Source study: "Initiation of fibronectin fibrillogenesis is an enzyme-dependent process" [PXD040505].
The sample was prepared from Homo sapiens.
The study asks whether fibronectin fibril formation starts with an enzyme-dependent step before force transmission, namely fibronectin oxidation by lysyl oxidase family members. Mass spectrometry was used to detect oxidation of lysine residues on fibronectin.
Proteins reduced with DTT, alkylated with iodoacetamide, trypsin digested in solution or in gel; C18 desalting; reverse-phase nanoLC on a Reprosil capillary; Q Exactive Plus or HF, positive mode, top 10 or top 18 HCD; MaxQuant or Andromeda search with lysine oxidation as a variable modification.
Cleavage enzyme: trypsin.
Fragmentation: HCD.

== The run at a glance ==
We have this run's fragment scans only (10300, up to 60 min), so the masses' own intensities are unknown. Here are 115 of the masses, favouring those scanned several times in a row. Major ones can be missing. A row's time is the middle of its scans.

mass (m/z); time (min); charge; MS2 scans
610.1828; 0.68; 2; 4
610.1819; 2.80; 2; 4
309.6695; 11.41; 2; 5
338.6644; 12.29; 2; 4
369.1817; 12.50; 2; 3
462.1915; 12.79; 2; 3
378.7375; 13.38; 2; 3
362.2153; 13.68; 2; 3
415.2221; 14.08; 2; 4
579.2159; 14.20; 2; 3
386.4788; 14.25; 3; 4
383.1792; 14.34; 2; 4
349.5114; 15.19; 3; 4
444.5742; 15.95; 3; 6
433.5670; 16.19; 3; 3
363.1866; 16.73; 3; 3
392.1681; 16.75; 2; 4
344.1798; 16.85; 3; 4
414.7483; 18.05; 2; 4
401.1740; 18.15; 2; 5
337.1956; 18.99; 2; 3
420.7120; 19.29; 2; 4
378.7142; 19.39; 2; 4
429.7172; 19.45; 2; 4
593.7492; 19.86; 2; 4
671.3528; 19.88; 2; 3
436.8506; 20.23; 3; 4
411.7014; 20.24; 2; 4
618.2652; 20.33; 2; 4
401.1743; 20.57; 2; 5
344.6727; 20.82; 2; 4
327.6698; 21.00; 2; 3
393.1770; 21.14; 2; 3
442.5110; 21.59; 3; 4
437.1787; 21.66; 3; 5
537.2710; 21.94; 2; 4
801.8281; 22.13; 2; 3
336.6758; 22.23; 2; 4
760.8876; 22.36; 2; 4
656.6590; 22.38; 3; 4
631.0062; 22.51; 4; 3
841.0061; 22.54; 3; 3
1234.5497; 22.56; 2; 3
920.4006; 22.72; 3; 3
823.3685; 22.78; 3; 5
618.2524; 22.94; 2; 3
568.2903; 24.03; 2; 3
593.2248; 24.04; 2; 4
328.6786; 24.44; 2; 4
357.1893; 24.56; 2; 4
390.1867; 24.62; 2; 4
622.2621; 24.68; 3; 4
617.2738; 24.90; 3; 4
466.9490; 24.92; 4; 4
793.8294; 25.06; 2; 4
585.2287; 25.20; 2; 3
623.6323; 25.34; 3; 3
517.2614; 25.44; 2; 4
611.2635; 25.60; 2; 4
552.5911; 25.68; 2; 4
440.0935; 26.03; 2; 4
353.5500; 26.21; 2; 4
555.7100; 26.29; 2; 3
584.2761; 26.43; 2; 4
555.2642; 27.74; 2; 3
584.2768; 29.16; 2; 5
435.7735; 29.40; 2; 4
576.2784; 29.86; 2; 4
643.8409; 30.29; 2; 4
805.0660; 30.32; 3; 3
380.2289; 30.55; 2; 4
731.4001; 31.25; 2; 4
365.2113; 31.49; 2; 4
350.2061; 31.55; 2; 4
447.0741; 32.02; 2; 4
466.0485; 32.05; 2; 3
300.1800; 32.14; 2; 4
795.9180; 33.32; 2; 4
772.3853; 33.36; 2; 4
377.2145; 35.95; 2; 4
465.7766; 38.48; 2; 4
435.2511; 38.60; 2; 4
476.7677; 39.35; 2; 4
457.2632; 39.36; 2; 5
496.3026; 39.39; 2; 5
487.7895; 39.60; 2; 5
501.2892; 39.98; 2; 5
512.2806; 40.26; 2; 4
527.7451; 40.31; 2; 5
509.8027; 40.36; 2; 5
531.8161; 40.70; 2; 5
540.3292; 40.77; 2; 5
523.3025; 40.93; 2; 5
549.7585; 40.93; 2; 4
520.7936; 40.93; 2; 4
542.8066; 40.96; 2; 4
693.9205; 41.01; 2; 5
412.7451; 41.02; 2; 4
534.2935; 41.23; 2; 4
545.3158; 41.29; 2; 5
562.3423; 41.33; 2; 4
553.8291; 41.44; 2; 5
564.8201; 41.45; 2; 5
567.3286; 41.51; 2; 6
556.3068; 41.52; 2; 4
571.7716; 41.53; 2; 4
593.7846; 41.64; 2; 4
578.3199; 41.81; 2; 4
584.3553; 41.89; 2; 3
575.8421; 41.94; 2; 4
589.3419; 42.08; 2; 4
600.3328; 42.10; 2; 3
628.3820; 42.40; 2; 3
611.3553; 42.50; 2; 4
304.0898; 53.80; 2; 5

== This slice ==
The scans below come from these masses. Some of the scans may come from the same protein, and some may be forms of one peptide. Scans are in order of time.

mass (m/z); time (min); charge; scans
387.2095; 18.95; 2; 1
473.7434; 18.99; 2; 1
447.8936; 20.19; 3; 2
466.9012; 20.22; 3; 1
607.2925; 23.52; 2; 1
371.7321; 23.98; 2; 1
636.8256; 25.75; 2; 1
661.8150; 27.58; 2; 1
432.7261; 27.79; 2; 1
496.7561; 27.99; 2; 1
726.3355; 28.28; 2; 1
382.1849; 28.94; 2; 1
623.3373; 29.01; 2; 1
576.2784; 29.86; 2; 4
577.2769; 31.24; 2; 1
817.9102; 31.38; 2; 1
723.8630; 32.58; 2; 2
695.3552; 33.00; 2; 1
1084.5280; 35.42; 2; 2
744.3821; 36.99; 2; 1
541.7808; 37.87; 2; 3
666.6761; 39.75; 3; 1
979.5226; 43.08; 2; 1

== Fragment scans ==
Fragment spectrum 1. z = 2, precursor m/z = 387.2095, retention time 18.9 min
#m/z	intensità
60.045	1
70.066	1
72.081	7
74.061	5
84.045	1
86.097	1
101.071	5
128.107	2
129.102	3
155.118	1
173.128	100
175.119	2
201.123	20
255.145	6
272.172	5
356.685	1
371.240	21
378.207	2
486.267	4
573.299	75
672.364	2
Peak labels: 175.119 (y1 +R); 272.172 (y2 +P); 371.240 (y3 +V); 486.267 (y4 +D); 573.299 (y5 +S); 672.364 (y6 +V); 201.123 (b2 +TV); 255.145 (y2-NH3); 74.061 (a1); 173.128 (a2); 378.207 (parent-H2O^2+); 60.045 (imm S); 70.066 (imm P); 72.081 (imm V)
Proposed peptide: TVSDVPR - 0.99
Protein: Fibronectin (FN1, P02751)

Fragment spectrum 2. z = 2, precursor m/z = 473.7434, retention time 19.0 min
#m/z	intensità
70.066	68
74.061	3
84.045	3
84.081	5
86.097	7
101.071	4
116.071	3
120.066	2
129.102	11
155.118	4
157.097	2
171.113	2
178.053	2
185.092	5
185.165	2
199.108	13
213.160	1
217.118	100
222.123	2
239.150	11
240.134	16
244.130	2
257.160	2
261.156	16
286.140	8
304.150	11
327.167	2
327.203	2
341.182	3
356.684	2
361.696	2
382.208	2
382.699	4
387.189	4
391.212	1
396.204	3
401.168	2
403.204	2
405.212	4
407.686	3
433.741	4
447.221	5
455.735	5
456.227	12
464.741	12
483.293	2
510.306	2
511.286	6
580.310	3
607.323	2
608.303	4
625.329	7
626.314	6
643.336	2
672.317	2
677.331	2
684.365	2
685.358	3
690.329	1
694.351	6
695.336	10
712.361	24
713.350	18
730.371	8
Peak labels: 120.066 (y1 +T); 217.118 (y2 +P); 304.150 (y3 +S); 690.329 (y7); 257.160 (b2 +QK); 643.336 (b6); 730.371 (b7 +S); 199.108 (y2-H2O); 286.140 (y3-H2O); 401.168 (y4-H2O); 672.317 (y7-H2O); 239.150 (b2-H2O); 240.134 (b2-NH3); 341.182 (b3-NH3); 510.306 (b5-H2O); 511.286 (b5-NH3); 625.329 (b6-H2O); 626.314 (b6-NH3); 712.361 (b7-H2O); 713.350 (b7-NH3); 356.684 (b7-H2O^2+); 405.212 (b8-H2O^2+); 101.071 (a1); 464.741 (parent-H2O^2+); 157.097 (int SP-CO); 171.113 (int GL); 185.092 (int SP); 387.189 (int TGLD); 70.066 (imm P); 74.061 (imm T); 84.045 (imm Q-NH3); 84.081 (imm K-NH3); 86.097 (imm L/I)
Proposed peptide: QKTGLDSPT - 0.98
Protein: Fibronectin (FN1, P02751)

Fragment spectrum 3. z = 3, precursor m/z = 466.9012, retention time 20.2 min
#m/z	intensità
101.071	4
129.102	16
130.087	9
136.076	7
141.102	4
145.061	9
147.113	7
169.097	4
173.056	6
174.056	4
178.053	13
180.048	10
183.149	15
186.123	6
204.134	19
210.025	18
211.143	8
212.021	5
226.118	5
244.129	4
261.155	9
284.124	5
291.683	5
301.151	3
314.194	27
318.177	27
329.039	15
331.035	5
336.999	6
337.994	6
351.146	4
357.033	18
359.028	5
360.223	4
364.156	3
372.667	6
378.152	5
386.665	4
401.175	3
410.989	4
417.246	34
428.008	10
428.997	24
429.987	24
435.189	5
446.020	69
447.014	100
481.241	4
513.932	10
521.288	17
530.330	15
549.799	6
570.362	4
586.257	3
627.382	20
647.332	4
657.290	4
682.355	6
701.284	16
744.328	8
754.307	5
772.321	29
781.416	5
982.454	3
Peak labels: no ion series assigned
Proposed peptide: not identified

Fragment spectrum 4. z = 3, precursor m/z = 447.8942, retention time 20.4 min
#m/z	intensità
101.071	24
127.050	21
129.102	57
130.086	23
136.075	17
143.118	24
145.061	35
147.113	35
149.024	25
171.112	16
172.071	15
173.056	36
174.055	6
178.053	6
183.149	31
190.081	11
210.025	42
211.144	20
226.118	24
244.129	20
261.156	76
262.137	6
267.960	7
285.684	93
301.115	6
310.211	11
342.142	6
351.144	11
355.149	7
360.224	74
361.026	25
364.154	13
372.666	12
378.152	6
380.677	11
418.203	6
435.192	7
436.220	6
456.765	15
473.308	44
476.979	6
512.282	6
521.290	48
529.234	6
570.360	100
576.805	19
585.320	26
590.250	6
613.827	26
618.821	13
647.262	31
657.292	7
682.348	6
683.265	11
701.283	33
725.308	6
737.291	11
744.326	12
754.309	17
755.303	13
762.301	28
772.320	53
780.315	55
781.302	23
Peak labels: 147.113 (y1 +K); 261.156 (y2 +N); 360.224 (y3 +V); 473.308 (y4 +I); 570.360 (y5 +P); 285.684 (y5^2+); 456.765 (y8^2+ +RDA); 521.290 (y9^2+ +E); 585.320 (y10^2+ +Q); 613.827 (y11^2+ +G); 173.056 (b2 +DG); 301.115 (b3 +Q); 701.283 (b6 +ERD); 351.144 (b6^2+); 772.320 (b7 +A); 435.192 (b8^2+ +P); 129.102 (y1-H2O); 130.086 (y1-NH3); 244.129 (y2-NH3); 512.282 (y9-H2O^2+); 576.805 (y10-NH3^2+); 342.142 (b6-H2O^2+); 754.309 (b7-H2O); 378.152 (b7-NH3^2+); 145.061 (a2); 744.326 (a7); 183.149 (int PI-CO); 211.144 (int PI); 310.211 (int PIV); 529.234 (int QERD); 101.071 (imm Q)
Proposed peptide: DGQERDAPIVNK - 0.99
Protein: Fibronectin (FN1, P02751)

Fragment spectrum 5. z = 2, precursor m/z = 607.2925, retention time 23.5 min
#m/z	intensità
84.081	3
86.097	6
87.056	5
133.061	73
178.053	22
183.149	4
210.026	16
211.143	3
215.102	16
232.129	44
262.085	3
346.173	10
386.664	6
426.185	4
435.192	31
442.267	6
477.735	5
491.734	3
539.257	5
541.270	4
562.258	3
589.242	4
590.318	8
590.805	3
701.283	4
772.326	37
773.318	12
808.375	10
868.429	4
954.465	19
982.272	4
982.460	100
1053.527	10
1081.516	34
Relative to scan 4, this peptide measures about 128.09 Da lighter. Recurring here: scan 4's b6, b7 and b8^2+. Moved by the same mass: scan 4's y2 to 133.061 (y1 here), y3 to 232.129 (y2 here), y5 to 442.267 (y4 here).
Peak labels: 133.061 (y1 +N); 232.129 (y2 +V); 442.267 (y4 +PI); 701.283 (b6); 772.326 (b7 +A); 386.664 (b7^2+); 435.192 (b8^2+ +P); 982.460 (b9 +I); 491.734 (b9^2+); 1081.516 (b10 +V); 541.270 (b10^2+); 215.102 (y2-NH3); 426.185 (b8-H2O^2+); 954.465 (a9); 1053.527 (a10); 183.149 (int PI-CO); 211.143 (int PI); 86.097 (imm L/I); 87.056 (imm N)
Proposed peptide: DGQERDAPIVN - 0.99
Protein: Fibronectin (FN1, P02751)

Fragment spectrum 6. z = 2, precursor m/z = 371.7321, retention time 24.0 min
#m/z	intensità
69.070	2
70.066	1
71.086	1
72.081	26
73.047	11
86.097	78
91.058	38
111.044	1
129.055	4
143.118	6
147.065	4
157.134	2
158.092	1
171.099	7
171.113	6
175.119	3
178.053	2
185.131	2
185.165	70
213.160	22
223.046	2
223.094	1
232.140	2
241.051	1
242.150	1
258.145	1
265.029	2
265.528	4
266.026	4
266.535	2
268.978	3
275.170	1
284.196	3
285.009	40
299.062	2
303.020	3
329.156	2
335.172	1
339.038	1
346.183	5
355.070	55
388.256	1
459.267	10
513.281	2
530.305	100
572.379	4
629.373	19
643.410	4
Peak labels: 175.119 (y1 +R); 232.140 (y2 +G); 346.183 (y3 +N); 459.267 (y4 +L); 530.305 (y5 +A); 629.373 (y6 +V); 213.160 (b2 +IV); 284.196 (b3 +A); 158.092 (y1-NH3); 329.156 (y3-NH3); 513.281 (y5-NH3); 185.165 (a2); 143.118 (int VA-CO); 171.113 (int VA); 72.081 (imm V); 86.097 (imm L/I)
Proposed peptide: IVALNGR - 0.99
Protein: Fibronectin (FN1, P02751)

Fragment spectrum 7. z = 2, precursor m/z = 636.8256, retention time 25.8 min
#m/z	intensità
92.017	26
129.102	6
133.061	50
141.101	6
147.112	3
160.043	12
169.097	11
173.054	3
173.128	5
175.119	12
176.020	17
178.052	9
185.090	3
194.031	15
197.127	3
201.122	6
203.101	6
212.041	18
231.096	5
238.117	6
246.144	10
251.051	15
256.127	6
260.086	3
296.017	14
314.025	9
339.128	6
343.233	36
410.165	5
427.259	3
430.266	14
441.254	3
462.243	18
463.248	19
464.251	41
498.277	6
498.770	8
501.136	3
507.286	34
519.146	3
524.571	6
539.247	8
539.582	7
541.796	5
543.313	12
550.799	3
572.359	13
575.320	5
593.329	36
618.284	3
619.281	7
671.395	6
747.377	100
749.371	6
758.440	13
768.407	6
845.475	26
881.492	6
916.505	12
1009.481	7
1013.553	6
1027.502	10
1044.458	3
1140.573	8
Peak labels: 133.061 (y1 +N); 246.144 (y2 +I); 543.313 (y5 +PIS); 671.395 (y6 +K); 758.440 (y7 +S); 845.475 (y8 +S); 916.505 (y9 +A); 1013.553 (y10 +P); 507.286 (y10^2+); 550.799 (y11^2+ +S); 173.054 (b2 +GD); 260.086 (b3 +S); 1027.502 (b11); 1140.573 (b12 +I); 498.277 (y10-H2O^2+); 498.770 (y10-NH3^2+); 541.796 (y11-H2O^2+); 339.128 (b4-H2O); 410.165 (b5-H2O); 1009.481 (b11-H2O); 238.117 (int SPA-H2O); 256.127 (int SPA)
Proposed peptide: GDSPASSKPISIN - 0.99
Protein: Fibronectin (FN1, P02751)

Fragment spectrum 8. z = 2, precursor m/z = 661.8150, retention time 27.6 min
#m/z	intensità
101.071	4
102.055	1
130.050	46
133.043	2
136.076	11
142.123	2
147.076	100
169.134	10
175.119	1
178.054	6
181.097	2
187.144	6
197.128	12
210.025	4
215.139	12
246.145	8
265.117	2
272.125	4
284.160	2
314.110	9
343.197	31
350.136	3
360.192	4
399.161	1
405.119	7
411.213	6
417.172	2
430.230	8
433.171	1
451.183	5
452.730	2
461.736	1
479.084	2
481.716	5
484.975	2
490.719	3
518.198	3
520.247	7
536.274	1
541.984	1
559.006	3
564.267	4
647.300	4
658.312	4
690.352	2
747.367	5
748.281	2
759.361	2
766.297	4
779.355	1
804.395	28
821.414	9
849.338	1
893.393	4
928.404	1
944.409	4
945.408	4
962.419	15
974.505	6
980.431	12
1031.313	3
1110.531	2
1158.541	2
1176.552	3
Peak labels: 147.076 (y1 +Q); 246.145 (y2 +V); 343.197 (y3 +P); 430.230 (y4 +S); 658.312 (y7 +GGN); 759.361 (y8 +T); 215.139 (b2 +IT); 564.267 (b5 +YGE); 779.355 (b8 +TGG); 893.393 (b9 +N); 980.431 (b10 +S); 1176.552 (b12 +PV); 130.050 (y1-NH3); 928.404 (y10-NH3); 197.128 (b2-H2O); 360.192 (b3-H2O); 647.300 (b6-H2O); 962.419 (b10-H2O); 1158.541 (b12-H2O); 187.144 (a2); 536.274 (a5); 265.117 (int TY); 284.160 (int SPV); 350.136 (int YGE); 451.183 (int TYGE); 101.071 (imm Q); 102.055 (imm E); 136.076 (imm Y)
Proposed peptide: ITYGETGGNSPVQ - 0.99
Protein: Fibronectin (FN1, P02751)

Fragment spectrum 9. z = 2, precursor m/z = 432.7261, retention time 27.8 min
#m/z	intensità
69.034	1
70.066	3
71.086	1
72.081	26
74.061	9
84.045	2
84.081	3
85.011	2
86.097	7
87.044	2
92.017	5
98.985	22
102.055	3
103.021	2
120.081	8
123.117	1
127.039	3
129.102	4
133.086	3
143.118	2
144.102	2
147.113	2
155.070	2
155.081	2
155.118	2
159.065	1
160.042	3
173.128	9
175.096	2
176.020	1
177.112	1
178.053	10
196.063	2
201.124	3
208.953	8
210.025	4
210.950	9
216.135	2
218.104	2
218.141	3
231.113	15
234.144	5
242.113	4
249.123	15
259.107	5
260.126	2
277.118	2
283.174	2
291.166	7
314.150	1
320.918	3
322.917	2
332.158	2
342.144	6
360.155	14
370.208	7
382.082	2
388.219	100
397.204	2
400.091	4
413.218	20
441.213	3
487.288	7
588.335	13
Peak labels: 147.113 (y1 +K); 234.144 (y2 +S); 291.166 (y3 +G); 388.219 (y4 +P); 487.288 (y5 +V); 588.335 (y6 +T); 277.118 (b2 +EF); 129.102 (y1-H2O); 216.135 (y2-H2O); 370.208 (y4-H2O); 259.107 (b2-H2O); 360.155 (b3-H2O); 102.055 (a1); 249.123 (a2); 155.081 (int PG); 173.128 (int TV-CO); 201.124 (int TV); 242.113 (int PGS); 70.066 (imm P); 72.081 (imm V); 74.061 (imm T); 84.045 (imm E-H2O); 84.081 (imm K-NH3); 120.081 (imm F)
Proposed peptide: EFTVPGSK - 0.99
Protein: Fibronectin (FN1, P02751)

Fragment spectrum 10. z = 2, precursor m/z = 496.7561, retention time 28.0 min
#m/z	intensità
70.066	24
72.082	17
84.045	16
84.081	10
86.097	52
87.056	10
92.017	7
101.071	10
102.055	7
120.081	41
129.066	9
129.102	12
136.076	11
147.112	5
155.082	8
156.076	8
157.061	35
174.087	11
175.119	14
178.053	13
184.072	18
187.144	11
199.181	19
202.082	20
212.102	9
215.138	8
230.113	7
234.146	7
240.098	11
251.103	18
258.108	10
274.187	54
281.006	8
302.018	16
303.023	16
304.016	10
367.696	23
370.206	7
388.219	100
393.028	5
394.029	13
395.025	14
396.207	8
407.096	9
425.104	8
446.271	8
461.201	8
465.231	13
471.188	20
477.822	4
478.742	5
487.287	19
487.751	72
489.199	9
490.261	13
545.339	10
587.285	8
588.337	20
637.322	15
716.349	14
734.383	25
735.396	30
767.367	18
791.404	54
Against scan 9, this peptide measures about 128.06 Da heavier. Shared peaks include that scan's y1, y2, y4, y5 and y6.
Peak labels: 147.112 (y1 +K); 234.146 (y2 +S); 388.219 (y4 +PG); 487.287 (y5 +V); 588.337 (y6 +T); 735.396 (y7 +F); 258.108 (b2 +QE); 129.102 (y1-H2O); 370.206 (y4-H2O); 240.098 (b2-H2O); 489.199 (b4-NH3); 587.285 (b5-H2O); 101.071 (a1); 230.113 (a2); 487.751 (parent-H2O^2+); 70.066 (imm P); 72.082 (imm V); 84.045 (imm E-H2O); 84.081 (imm K-NH3); 102.055 (imm E); 120.081 (imm F)
Proposed peptide: QEFTVPGSK - 0.99
Protein: Fibronectin (FN1, P02751)

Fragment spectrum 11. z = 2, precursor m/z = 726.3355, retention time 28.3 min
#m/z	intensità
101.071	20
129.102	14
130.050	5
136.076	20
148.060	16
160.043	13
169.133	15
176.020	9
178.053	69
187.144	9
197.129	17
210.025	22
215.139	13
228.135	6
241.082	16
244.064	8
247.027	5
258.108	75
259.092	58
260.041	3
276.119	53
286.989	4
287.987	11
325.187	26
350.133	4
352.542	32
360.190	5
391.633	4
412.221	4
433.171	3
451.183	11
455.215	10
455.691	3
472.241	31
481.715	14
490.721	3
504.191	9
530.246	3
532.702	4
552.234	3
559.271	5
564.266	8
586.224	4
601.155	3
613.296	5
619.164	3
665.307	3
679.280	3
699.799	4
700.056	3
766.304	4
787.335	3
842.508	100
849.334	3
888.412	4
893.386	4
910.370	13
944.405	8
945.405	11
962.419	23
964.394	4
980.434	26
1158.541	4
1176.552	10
Compared with scan 8, the neutral mass is about 129.04 Da heavier. The peaks in common include that scan's b2, b5, b10 and b12. Moved by the same mass: scan 8's y1 to 276.119 (y2 here), y3 to 472.241 (y4 here), y4 to 559.271 (y5 here), y8 to 888.412 (y9 here).
Peak labels: 148.060 (y1 +E); 276.119 (y2 +Q); 472.241 (y4 +PV); 559.271 (y5 +S); 888.412 (y9); 215.139 (b2 +IT); 564.266 (b5 +YGE); 665.307 (b6 +T); 980.434 (b10); 1176.552 (b12 +PV); 130.050 (y1-H2O); 258.108 (y2-H2O); 259.092 (y2-NH3); 455.215 (y4-NH3); 197.129 (b2-H2O); 360.190 (b3-H2O); 962.419 (b10-H2O); 1158.541 (b12-H2O); 187.144 (a2); 228.135 (int VQ); 325.187 (int PVQ); 350.133 (int YGE); 412.221 (int SPVQ); 451.183 (int TYGE); 101.071 (imm Q); 136.076 (imm Y)
Proposed peptide: ITYGETGGNSPVQE - 0.99
Protein: Fibronectin (FN1, P02751)

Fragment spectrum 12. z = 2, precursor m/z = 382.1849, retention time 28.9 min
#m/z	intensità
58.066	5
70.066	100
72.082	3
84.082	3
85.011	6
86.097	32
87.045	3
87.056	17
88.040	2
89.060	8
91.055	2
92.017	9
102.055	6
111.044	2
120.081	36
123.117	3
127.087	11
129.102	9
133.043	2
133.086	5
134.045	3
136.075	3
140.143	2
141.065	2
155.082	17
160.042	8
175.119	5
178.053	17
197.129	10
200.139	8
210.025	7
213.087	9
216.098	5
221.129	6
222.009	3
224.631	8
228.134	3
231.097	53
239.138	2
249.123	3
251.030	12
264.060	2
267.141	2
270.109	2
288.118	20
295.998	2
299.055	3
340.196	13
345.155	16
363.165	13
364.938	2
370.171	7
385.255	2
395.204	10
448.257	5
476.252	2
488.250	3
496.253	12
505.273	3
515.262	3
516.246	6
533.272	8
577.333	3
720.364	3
Peak labels: 134.045 (y1 +D); 231.097 (y2 +P); 288.118 (y3 +G); 249.123 (b2 +FT); 363.165 (b3 +N); 476.252 (b4 +I); 533.272 (b5 +G); 213.087 (y2-H2O); 270.109 (y3-H2O); 345.155 (b3-H2O); 515.262 (b5-H2O); 516.246 (b5-NH3); 221.129 (a2); 448.257 (a4); 505.273 (a5); 127.087 (int GP-CO); 155.082 (int GP); 200.139 (int NI-CO); 216.098 (int TN); 228.134 (int NI); 70.066 (imm P); 86.097 (imm L/I); 87.056 (imm N); 88.040 (imm D); 120.081 (imm F)
Proposed peptide: FTNIGPD - 0.95
Protein: Fibronectin (FN1, P02751)

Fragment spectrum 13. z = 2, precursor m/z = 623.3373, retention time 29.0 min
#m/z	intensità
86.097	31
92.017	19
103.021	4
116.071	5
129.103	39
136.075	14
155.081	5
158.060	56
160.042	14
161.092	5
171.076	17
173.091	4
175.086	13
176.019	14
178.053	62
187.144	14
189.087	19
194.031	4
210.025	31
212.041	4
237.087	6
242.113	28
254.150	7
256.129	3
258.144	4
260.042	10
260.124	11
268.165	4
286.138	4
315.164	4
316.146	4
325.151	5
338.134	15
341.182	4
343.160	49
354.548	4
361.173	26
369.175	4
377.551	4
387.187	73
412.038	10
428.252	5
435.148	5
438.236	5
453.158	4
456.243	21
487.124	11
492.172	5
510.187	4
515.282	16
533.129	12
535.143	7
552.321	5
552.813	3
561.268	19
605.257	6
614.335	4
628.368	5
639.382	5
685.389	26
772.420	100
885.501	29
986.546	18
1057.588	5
Peak labels: 387.187 (y4); 515.282 (y5 +K); 628.368 (y6 +L); 685.389 (y7 +G); 772.420 (y8 +S); 885.501 (y9 +I); 986.546 (y10 +T); 1057.588 (y11 +A); 189.087 (b2 +ST); 260.124 (b3 +A); 361.173 (b4 +T); 369.175 (y4-H2O); 171.076 (b2-H2O); 242.113 (b3-H2O); 343.160 (b4-H2O); 456.243 (b5-H2O); 161.092 (a2); 614.335 (parent-H2O^2+); 155.081 (int PG); 173.091 (int TA); 254.150 (int PGV); 258.144 (int ISG); 86.097 (imm L/I)
Proposed peptide: STATISGLKPGVD - 0.99
Protein: Fibronectin (FN1, P02751)

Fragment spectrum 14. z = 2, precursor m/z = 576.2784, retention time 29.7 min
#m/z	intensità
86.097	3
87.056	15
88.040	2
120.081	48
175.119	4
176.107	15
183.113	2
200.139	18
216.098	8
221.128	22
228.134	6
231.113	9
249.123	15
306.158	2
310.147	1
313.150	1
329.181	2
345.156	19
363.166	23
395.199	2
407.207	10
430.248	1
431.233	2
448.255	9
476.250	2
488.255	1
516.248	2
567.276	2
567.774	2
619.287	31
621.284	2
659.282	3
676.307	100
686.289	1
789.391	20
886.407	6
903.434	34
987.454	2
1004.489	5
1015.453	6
Compared with scan 12, the neutral mass is about 388.19 Da heavier. Recurring here: scan 12's b2, b3 and b4. Shifted by that mass: scan 12's y2 to 619.287 (y5 here), y3 to 676.307 (y6 here).
Peak labels: 175.119 (y1 +R); 306.158 (y2 +M); 407.207 (y3 +T); 619.287 (y5 +PD); 310.147 (y5^2+); 676.307 (y6 +G); 789.391 (y7 +I); 395.199 (y7^2+); 903.434 (y8 +N); 1004.489 (y9 +T); 249.123 (b2 +FT); 363.166 (b3 +N); 476.250 (b4 +I); 659.282 (y6-NH3); 886.407 (y8-NH3); 987.454 (y9-NH3); 231.113 (b2-H2O); 345.156 (b3-H2O); 516.248 (b5-NH3); 221.128 (a2); 448.255 (a4); 567.276 (parent-H2O^2+); 200.139 (int NI-CO); 216.098 (int TN); 228.134 (int NI); 329.181 (int TNI); 86.097 (imm L/I); 87.056 (imm N); 88.040 (imm D); 120.081 (imm F); 567.774 (parent-H2O^2+ M+1)
Proposed peptide: FTNIGPDTMR - 0.99
Protein: Fibronectin (FN1, P02751)

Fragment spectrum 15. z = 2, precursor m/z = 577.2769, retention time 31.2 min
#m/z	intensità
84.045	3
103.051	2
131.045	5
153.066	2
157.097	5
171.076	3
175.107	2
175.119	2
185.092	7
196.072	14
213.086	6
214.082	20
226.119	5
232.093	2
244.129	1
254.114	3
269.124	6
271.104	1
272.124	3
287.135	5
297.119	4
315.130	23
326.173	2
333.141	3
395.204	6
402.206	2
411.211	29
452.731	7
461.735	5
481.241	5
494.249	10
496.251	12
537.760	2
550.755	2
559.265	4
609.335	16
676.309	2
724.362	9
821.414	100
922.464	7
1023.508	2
Peak labels: 175.119 (y1 +R); 395.204 (y3 +GY); 496.251 (y4 +T); 609.335 (y5 +I); 724.362 (y6 +D); 821.414 (y7 +P); 411.211 (y7^2+); 922.464 (y8 +T); 461.735 (y8^2+); 1023.508 (y9 +T); 131.045 (b1 +(carb)-S); 232.093 (b2 +T); 333.141 (b3 +T); 402.206 (y7-H2O^2+); 452.731 (y8-H2O^2+); 214.082 (b2-H2O); 315.130 (b3-H2O); 103.051 (a1); 185.092 (int PD-CO); 213.086 (int PD); 326.173 (int PDI)
Proposed peptide: (carb)-STTPDITGYR - 0.90
Protein: Fibronectin (FN1, P02751)

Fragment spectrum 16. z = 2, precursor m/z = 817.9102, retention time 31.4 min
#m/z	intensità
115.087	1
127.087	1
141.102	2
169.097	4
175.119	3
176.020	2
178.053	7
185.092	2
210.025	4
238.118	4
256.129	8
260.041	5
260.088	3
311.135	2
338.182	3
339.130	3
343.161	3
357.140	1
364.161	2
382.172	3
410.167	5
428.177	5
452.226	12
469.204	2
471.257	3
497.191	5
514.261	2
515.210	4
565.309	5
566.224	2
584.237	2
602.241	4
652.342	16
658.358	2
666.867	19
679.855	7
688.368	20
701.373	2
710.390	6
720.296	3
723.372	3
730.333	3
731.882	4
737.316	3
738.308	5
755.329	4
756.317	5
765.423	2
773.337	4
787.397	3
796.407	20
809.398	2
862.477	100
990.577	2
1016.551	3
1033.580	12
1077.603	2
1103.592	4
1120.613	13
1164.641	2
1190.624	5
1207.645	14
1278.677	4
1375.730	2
Against scan 7, this peptide measures about 362.17 Da heavier. Shared peaks include that scan's b3. Moved by the same mass: that scan's y6 to 1033.580 (y8 here), y7 to 1120.613 (y9 here), y8 to 1207.645 (y10 here), y9 to 1278.677 (y11 here), y10 to 1375.730 (y12 here).
Peak labels: 175.119 (y1 +R); 338.182 (y2 +Y); 452.226 (y3 +N); 565.309 (y4 +I); 652.342 (y5 +S); 765.423 (y6 +I); 862.477 (y7 +P); 1033.580 (y8 +K(carb)); 1120.613 (y9 +S); 1207.645 (y10 +S); 1278.677 (y11 +A); 1375.730 (y12 +P); 688.368 (y12^2+); 731.882 (y13^2+ +S); 260.088 (b3 +GDS); 357.140 (b4 +P); 428.177 (b5 +A); 515.210 (b6 +S); 602.241 (b7 +S); 773.337 (b8 +K(carb)); 1016.551 (y8-NH3); 1103.592 (y9-NH3); 1190.624 (y10-NH3); 679.855 (y12-NH3^2+); 723.372 (y13-NH3^2+); 339.130 (b4-H2O); 410.167 (b5-H2O); 584.237 (b7-H2O); 755.329 (b8-H2O); 756.317 (b8-NH3); 809.398 (parent-NH3^2+); 141.102 (int PA-CO); 169.097 (int PA); 185.092 (int SP); 238.118 (int SPA-H2O); 256.129 (int SPA); 343.161 (int SPAS); 514.261 (int PASSK(carb))
Proposed peptide: GDSPASSK(carb)PISINYR - 0.90
Protein: Fibronectin (FN1, P02751)

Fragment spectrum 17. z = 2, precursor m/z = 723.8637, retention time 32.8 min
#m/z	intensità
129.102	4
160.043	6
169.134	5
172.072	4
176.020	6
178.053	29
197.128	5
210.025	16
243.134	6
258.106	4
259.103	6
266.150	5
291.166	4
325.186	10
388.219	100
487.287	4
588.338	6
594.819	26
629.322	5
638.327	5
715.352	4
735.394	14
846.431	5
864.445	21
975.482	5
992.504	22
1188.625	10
Relative to scan 10, this peptide measures about 454.22 Da heavier. Shared peaks include that scan's y4, y5 and y6.
Peak labels: 291.166 (y3 +GSK); 388.219 (y4 +P); 487.287 (y5 +V); 588.338 (y6 +T); 864.445 (y8 +EF); 992.504 (y9 +Q); 1188.625 (y11 +PV); 594.819 (y11^2+); 638.327 (y12^2+ +S); 172.072 (b2 +GN); 259.103 (b3 +S); 129.102 (y1-H2O); 846.431 (y8-H2O); 975.482 (y9-NH3); 629.322 (y12-H2O^2+); 715.352 (parent-NH3^2+); 169.134 (int PV-CO); 197.128 (int PV); 258.106 (int QE); 325.186 (int PVQ)
Proposed peptide: GNSPVQEFTVPGSK - 0.99
Protein: Fibronectin (FN1, P02751)

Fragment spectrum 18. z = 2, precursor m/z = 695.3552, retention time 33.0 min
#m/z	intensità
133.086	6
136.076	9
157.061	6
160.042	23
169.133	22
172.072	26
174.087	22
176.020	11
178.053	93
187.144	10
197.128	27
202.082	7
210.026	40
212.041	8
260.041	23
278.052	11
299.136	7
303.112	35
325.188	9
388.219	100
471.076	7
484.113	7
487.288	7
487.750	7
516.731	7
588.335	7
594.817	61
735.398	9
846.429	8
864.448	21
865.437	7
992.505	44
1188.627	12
Relative to scan 17, the neutral mass is about 57.02 Da lighter. Shared peaks include that scan's y4, y5, y6, y8, y9, y11 and y11^2+. Shifted by that mass: scan 17's b3 to 202.082 (b2 here).
Peak labels: 388.219 (y4); 487.288 (y5 +V); 588.335 (y6 +T); 735.398 (y7 +F); 864.448 (y8 +E); 992.505 (y9 +Q); 1188.627 (y11 +PV); 594.817 (y11^2+); 202.082 (b2 +NS); 299.136 (b3 +P); 846.429 (y8-H2O); 487.750 (y9-H2O^2+); 174.087 (a2); 169.133 (int PV-CO); 197.128 (int PV); 325.188 (int PVQ)
Proposed peptide: NSPVQEFTVPGSK - 0.99
Protein: Fibronectin (FN1, P02751)

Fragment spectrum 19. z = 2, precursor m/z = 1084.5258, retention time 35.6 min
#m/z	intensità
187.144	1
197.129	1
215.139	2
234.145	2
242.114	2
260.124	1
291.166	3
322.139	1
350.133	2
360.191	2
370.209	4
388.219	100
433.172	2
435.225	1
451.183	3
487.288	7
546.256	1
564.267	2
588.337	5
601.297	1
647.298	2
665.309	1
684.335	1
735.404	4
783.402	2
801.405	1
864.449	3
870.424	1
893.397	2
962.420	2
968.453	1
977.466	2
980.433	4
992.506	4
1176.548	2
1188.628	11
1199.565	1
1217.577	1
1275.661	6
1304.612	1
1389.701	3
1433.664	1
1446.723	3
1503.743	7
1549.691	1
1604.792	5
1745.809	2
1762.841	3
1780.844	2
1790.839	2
Compared with scan 11, this peptide measures about 716.38 Da heavier. The peaks in common include that scan's b2, b5, b6, b10 and b12. Moved by the same mass: scan 11's y1 to 864.449 (y8 here), y2 to 992.506 (y9 here), y4 to 1188.628 (y11 here), y5 to 1275.661 (y12 here), y9 to 1604.792 (y16 here).
Peak labels: 234.145 (y2 +SK); 291.166 (y3 +G); 388.219 (y4 +P); 487.288 (y5 +V); 588.337 (y6 +T); 735.404 (y7 +F); 864.449 (y8 +E); 992.506 (y9 +Q); 1188.628 (y11 +PV); 1275.661 (y12 +S); 1389.701 (y13 +N); 1446.723 (y14 +G); 1503.743 (y15 +G); 1604.792 (y16 +T); 977.466 (y19^2+ +YGE); 215.139 (b2 +IT); 435.225 (b4 +YG); 564.267 (b5 +E); 665.309 (b6 +T); 893.397 (b9 +GGN); 980.433 (b10 +S); 1176.548 (b12 +PV); 1304.612 (b13 +Q); 1433.664 (b14 +E); 1780.844 (b17 +FTV); 370.209 (y4-H2O); 968.453 (y19-H2O^2+); 197.129 (b2-H2O); 360.191 (b3-H2O); 546.256 (b5-H2O); 647.298 (b6-H2O); 962.420 (b10-H2O); 1762.841 (b17-H2O); 187.144 (a2); 242.114 (int PGS); 322.139 (int TYG); 350.133 (int YGE); 451.183 (int TYGE); 601.297 (int PVQEF)
Proposed peptide: ITYGETGGNSPVQEFTVPGSK - 0.99
Protein: Fibronectin (FN1, P02751)

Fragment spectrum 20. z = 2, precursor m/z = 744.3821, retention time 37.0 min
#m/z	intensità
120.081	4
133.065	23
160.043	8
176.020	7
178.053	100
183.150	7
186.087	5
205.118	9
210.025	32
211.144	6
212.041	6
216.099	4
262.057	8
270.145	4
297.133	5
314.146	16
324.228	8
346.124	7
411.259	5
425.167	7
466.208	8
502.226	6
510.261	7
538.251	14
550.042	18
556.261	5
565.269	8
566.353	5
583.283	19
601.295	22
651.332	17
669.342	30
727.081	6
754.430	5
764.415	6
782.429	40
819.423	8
Peak labels: 205.118 (y2 +VS); 819.423 (y8); 346.124 (b3 +EES); 556.261 (b5 +PL); 669.342 (b6 +L); 782.429 (b7 +I); 425.167 (b4-H2O); 538.251 (b5-H2O); 651.332 (b6-H2O); 764.415 (b7-H2O); 754.430 (a7); 314.146 (int GQQ); 324.228 (int PLL); 411.259 (int SPLL)
Proposed peptide: EESPLLIGQQSTVS - 0.90
Protein: Fibronectin (FN1, P02751)

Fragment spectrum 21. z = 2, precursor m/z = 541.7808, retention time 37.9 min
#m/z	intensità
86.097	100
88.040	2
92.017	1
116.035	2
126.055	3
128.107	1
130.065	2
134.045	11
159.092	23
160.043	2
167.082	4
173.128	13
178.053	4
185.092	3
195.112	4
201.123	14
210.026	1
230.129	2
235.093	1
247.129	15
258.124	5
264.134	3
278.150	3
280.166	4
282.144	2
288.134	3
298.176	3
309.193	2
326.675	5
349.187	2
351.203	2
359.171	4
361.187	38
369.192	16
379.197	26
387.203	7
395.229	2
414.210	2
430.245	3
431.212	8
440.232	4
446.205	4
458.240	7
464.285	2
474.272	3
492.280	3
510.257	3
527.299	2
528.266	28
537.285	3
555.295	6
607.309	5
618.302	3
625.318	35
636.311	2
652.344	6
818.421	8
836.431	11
Peak labels: 134.045 (y1 +D); 247.129 (y2 +I); 431.212 (y4 +PS); 528.266 (y5 +P); 625.318 (y6 +P); 201.123 (b2 +VT); 387.203 (b3 +W); 458.240 (b4 +A); 555.295 (b5 +P); 652.344 (b6 +P); 836.431 (b8 +PS); 116.035 (y1-H2O); 510.257 (y5-H2O); 607.309 (y6-H2O); 369.192 (b3-H2O); 440.232 (b4-H2O); 537.285 (b5-H2O); 818.421 (b8-H2O); 173.128 (a2); 430.245 (a4); 527.299 (a5); 167.082 (int PS-H2O); 185.092 (int PS); 195.112 (int PP); 230.129 (int WA-CO); 258.124 (int WA); 264.134 (int PPS-H2O); 280.166 (int PSI-H2O); 282.144 (int PPS); 288.134 (int TW); 298.176 (int PSI); 359.171 (int TWA); 379.197 (int PPPS); 395.229 (int PPSI); 492.280 (int PPPSI); 86.097 (imm L/I); 88.040 (imm D); 159.092 (imm W)
Proposed peptide: VTWAPPPSID - 0.99
Protein: Fibronectin (FN1, P02751)

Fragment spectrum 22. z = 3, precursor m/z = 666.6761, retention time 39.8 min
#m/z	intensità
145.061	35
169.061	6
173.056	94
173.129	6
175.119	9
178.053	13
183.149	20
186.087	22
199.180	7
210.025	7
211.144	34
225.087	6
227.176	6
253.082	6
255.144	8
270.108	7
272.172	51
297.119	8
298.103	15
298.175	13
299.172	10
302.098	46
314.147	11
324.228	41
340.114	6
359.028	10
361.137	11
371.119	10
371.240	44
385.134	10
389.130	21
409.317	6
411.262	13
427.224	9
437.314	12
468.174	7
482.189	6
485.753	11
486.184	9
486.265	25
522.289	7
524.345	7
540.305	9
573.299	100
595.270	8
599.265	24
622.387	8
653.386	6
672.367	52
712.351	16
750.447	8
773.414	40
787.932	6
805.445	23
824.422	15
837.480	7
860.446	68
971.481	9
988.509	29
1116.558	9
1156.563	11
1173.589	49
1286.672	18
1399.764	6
Compared with scan 1, this peptide measures about 1224.60 Da heavier. Shared peaks include scan 1's y1, y2, y3, y4, y5 and y6.
Peak labels: 175.119 (y1 +R); 272.172 (y2 +P); 371.240 (y3 +V); 486.265 (y4 +D); 573.299 (y5 +S); 672.367 (y6 +V); 773.414 (y7 +T); 860.446 (y8 +S); 988.509 (y9 +Q); 1116.558 (y10 +Q); 1173.589 (y11 +G); 1286.672 (y12 +I); 1399.764 (y13 +L); 805.445 (y15^2+ +PL); 173.056 (b1 +(carb)-E); 302.098 (b2 +E); 389.130 (b3 +S); 486.184 (b4 +P); 599.265 (b5 +L); 712.351 (b6 +L); 255.144 (y2-NH3); 971.481 (y9-NH3); 485.753 (y9-H2O^2+); 1156.563 (y11-NH3); 371.119 (b3-H2O); 468.174 (b4-H2O); 145.061 (a1); 361.137 (a3); 183.149 (int PL-CO); 186.087 (int GQ); 199.180 (int LL-CO); 211.144 (int PL); 227.176 (int LL); 298.175 (int SPL); 299.172 (int IGQ); 314.147 (int GQQ); 324.228 (int PLL); 411.262 (int SPLL); 437.314 (int PLLI)
Proposed peptide: (carb)-EESPLLIGQQSTVSDVPR - 0.90
Protein: Fibronectin (FN1, P02751)

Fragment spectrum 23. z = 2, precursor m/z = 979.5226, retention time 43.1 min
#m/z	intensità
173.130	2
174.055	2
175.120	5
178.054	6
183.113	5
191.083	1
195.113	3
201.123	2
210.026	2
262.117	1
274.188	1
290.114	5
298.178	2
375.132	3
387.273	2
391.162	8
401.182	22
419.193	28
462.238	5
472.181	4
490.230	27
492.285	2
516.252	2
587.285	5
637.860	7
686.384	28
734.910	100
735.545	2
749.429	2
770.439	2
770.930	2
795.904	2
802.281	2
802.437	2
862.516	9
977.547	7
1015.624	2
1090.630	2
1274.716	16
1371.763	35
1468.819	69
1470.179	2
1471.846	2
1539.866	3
Peak labels: 175.120 (y1 +R); 274.188 (y2 +V); 387.273 (y3 +L); 749.429 (y6 +TNF); 862.516 (y7 +L); 977.547 (y8 +D); 1090.630 (y9 +I); 1274.716 (y11 +PS); 637.860 (y11^2+); 1371.763 (y12 +P); 686.384 (y12^2+); 1468.819 (y13 +P); 734.910 (y13^2+); 1539.866 (y14 +A); 770.439 (y14^2+); 201.123 (b2 +VT); 419.193 (b3 +W(diox)); 490.230 (b4 +A); 587.285 (b5 +P); 183.113 (b2-H2O); 401.182 (b3-H2O); 173.130 (a2); 462.238 (a4); 195.113 (int PP); 262.117 (int NF); 290.114 (int W(diox)A); 298.178 (int PSI); 391.162 (int TW(diox)A); 492.285 (int PPPSI)
Proposed peptide: VTW(diox)APPPSIDLTNFLVR - 0.90
Protein: Fibronectin (FN1, P02751)

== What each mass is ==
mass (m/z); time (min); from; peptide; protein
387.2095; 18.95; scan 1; TVSDVPR; FN1
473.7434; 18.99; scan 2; QKTGLDSPT; FN1
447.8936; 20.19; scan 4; DGQERDAPIVNK; FN1
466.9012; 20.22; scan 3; unlabelled; -
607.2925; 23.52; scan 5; DGQERDAPIVN; FN1
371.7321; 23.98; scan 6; IVALNGR; FN1
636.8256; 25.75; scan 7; GDSPASSKPISIN; FN1
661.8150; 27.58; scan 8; ITYGETGGNSPVQ; FN1
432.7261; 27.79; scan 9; EFTVPGSK; FN1
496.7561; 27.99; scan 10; QEFTVPGSK; FN1
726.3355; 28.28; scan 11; ITYGETGGNSPVQE; FN1
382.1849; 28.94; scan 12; FTNIGPD; FN1
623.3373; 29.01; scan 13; STATISGLKPGVD; FN1
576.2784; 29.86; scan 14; FTNIGPDTMR; FN1
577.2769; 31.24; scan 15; (carb)-STTPDITGYR; FN1
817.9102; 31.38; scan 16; GDSPASSK(carb)PISINYR; FN1
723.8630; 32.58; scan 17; GNSPVQEFTVPGSK; FN1
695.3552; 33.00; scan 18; NSPVQEFTVPGSK; FN1
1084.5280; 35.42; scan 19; ITYGETGGNSPVQEFTVPGSK; FN1
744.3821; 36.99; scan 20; EESPLLIGQQSTVS; FN1
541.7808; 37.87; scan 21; VTWAPPPSID; FN1
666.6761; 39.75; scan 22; (carb)-EESPLLIGQQSTVSDVPR; FN1
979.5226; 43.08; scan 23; VTW(diox)APPPSIDLTNFLVR; FN1

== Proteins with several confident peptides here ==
- Scans 1, 2, 4, 5, 6, 7, 8, 9, 10, 11, 12, 13, 14, 15, 16, 17, 18, 19, 20, 21, 22 and 23: 22 peptides of Fibronectin (FN1, P02751). These scans cover residues 1158-1169, 1198-1207, 1366-1392, 1445-1453, 1519-1543, 1571-1604 and 1616-1630 of its 2477 residues.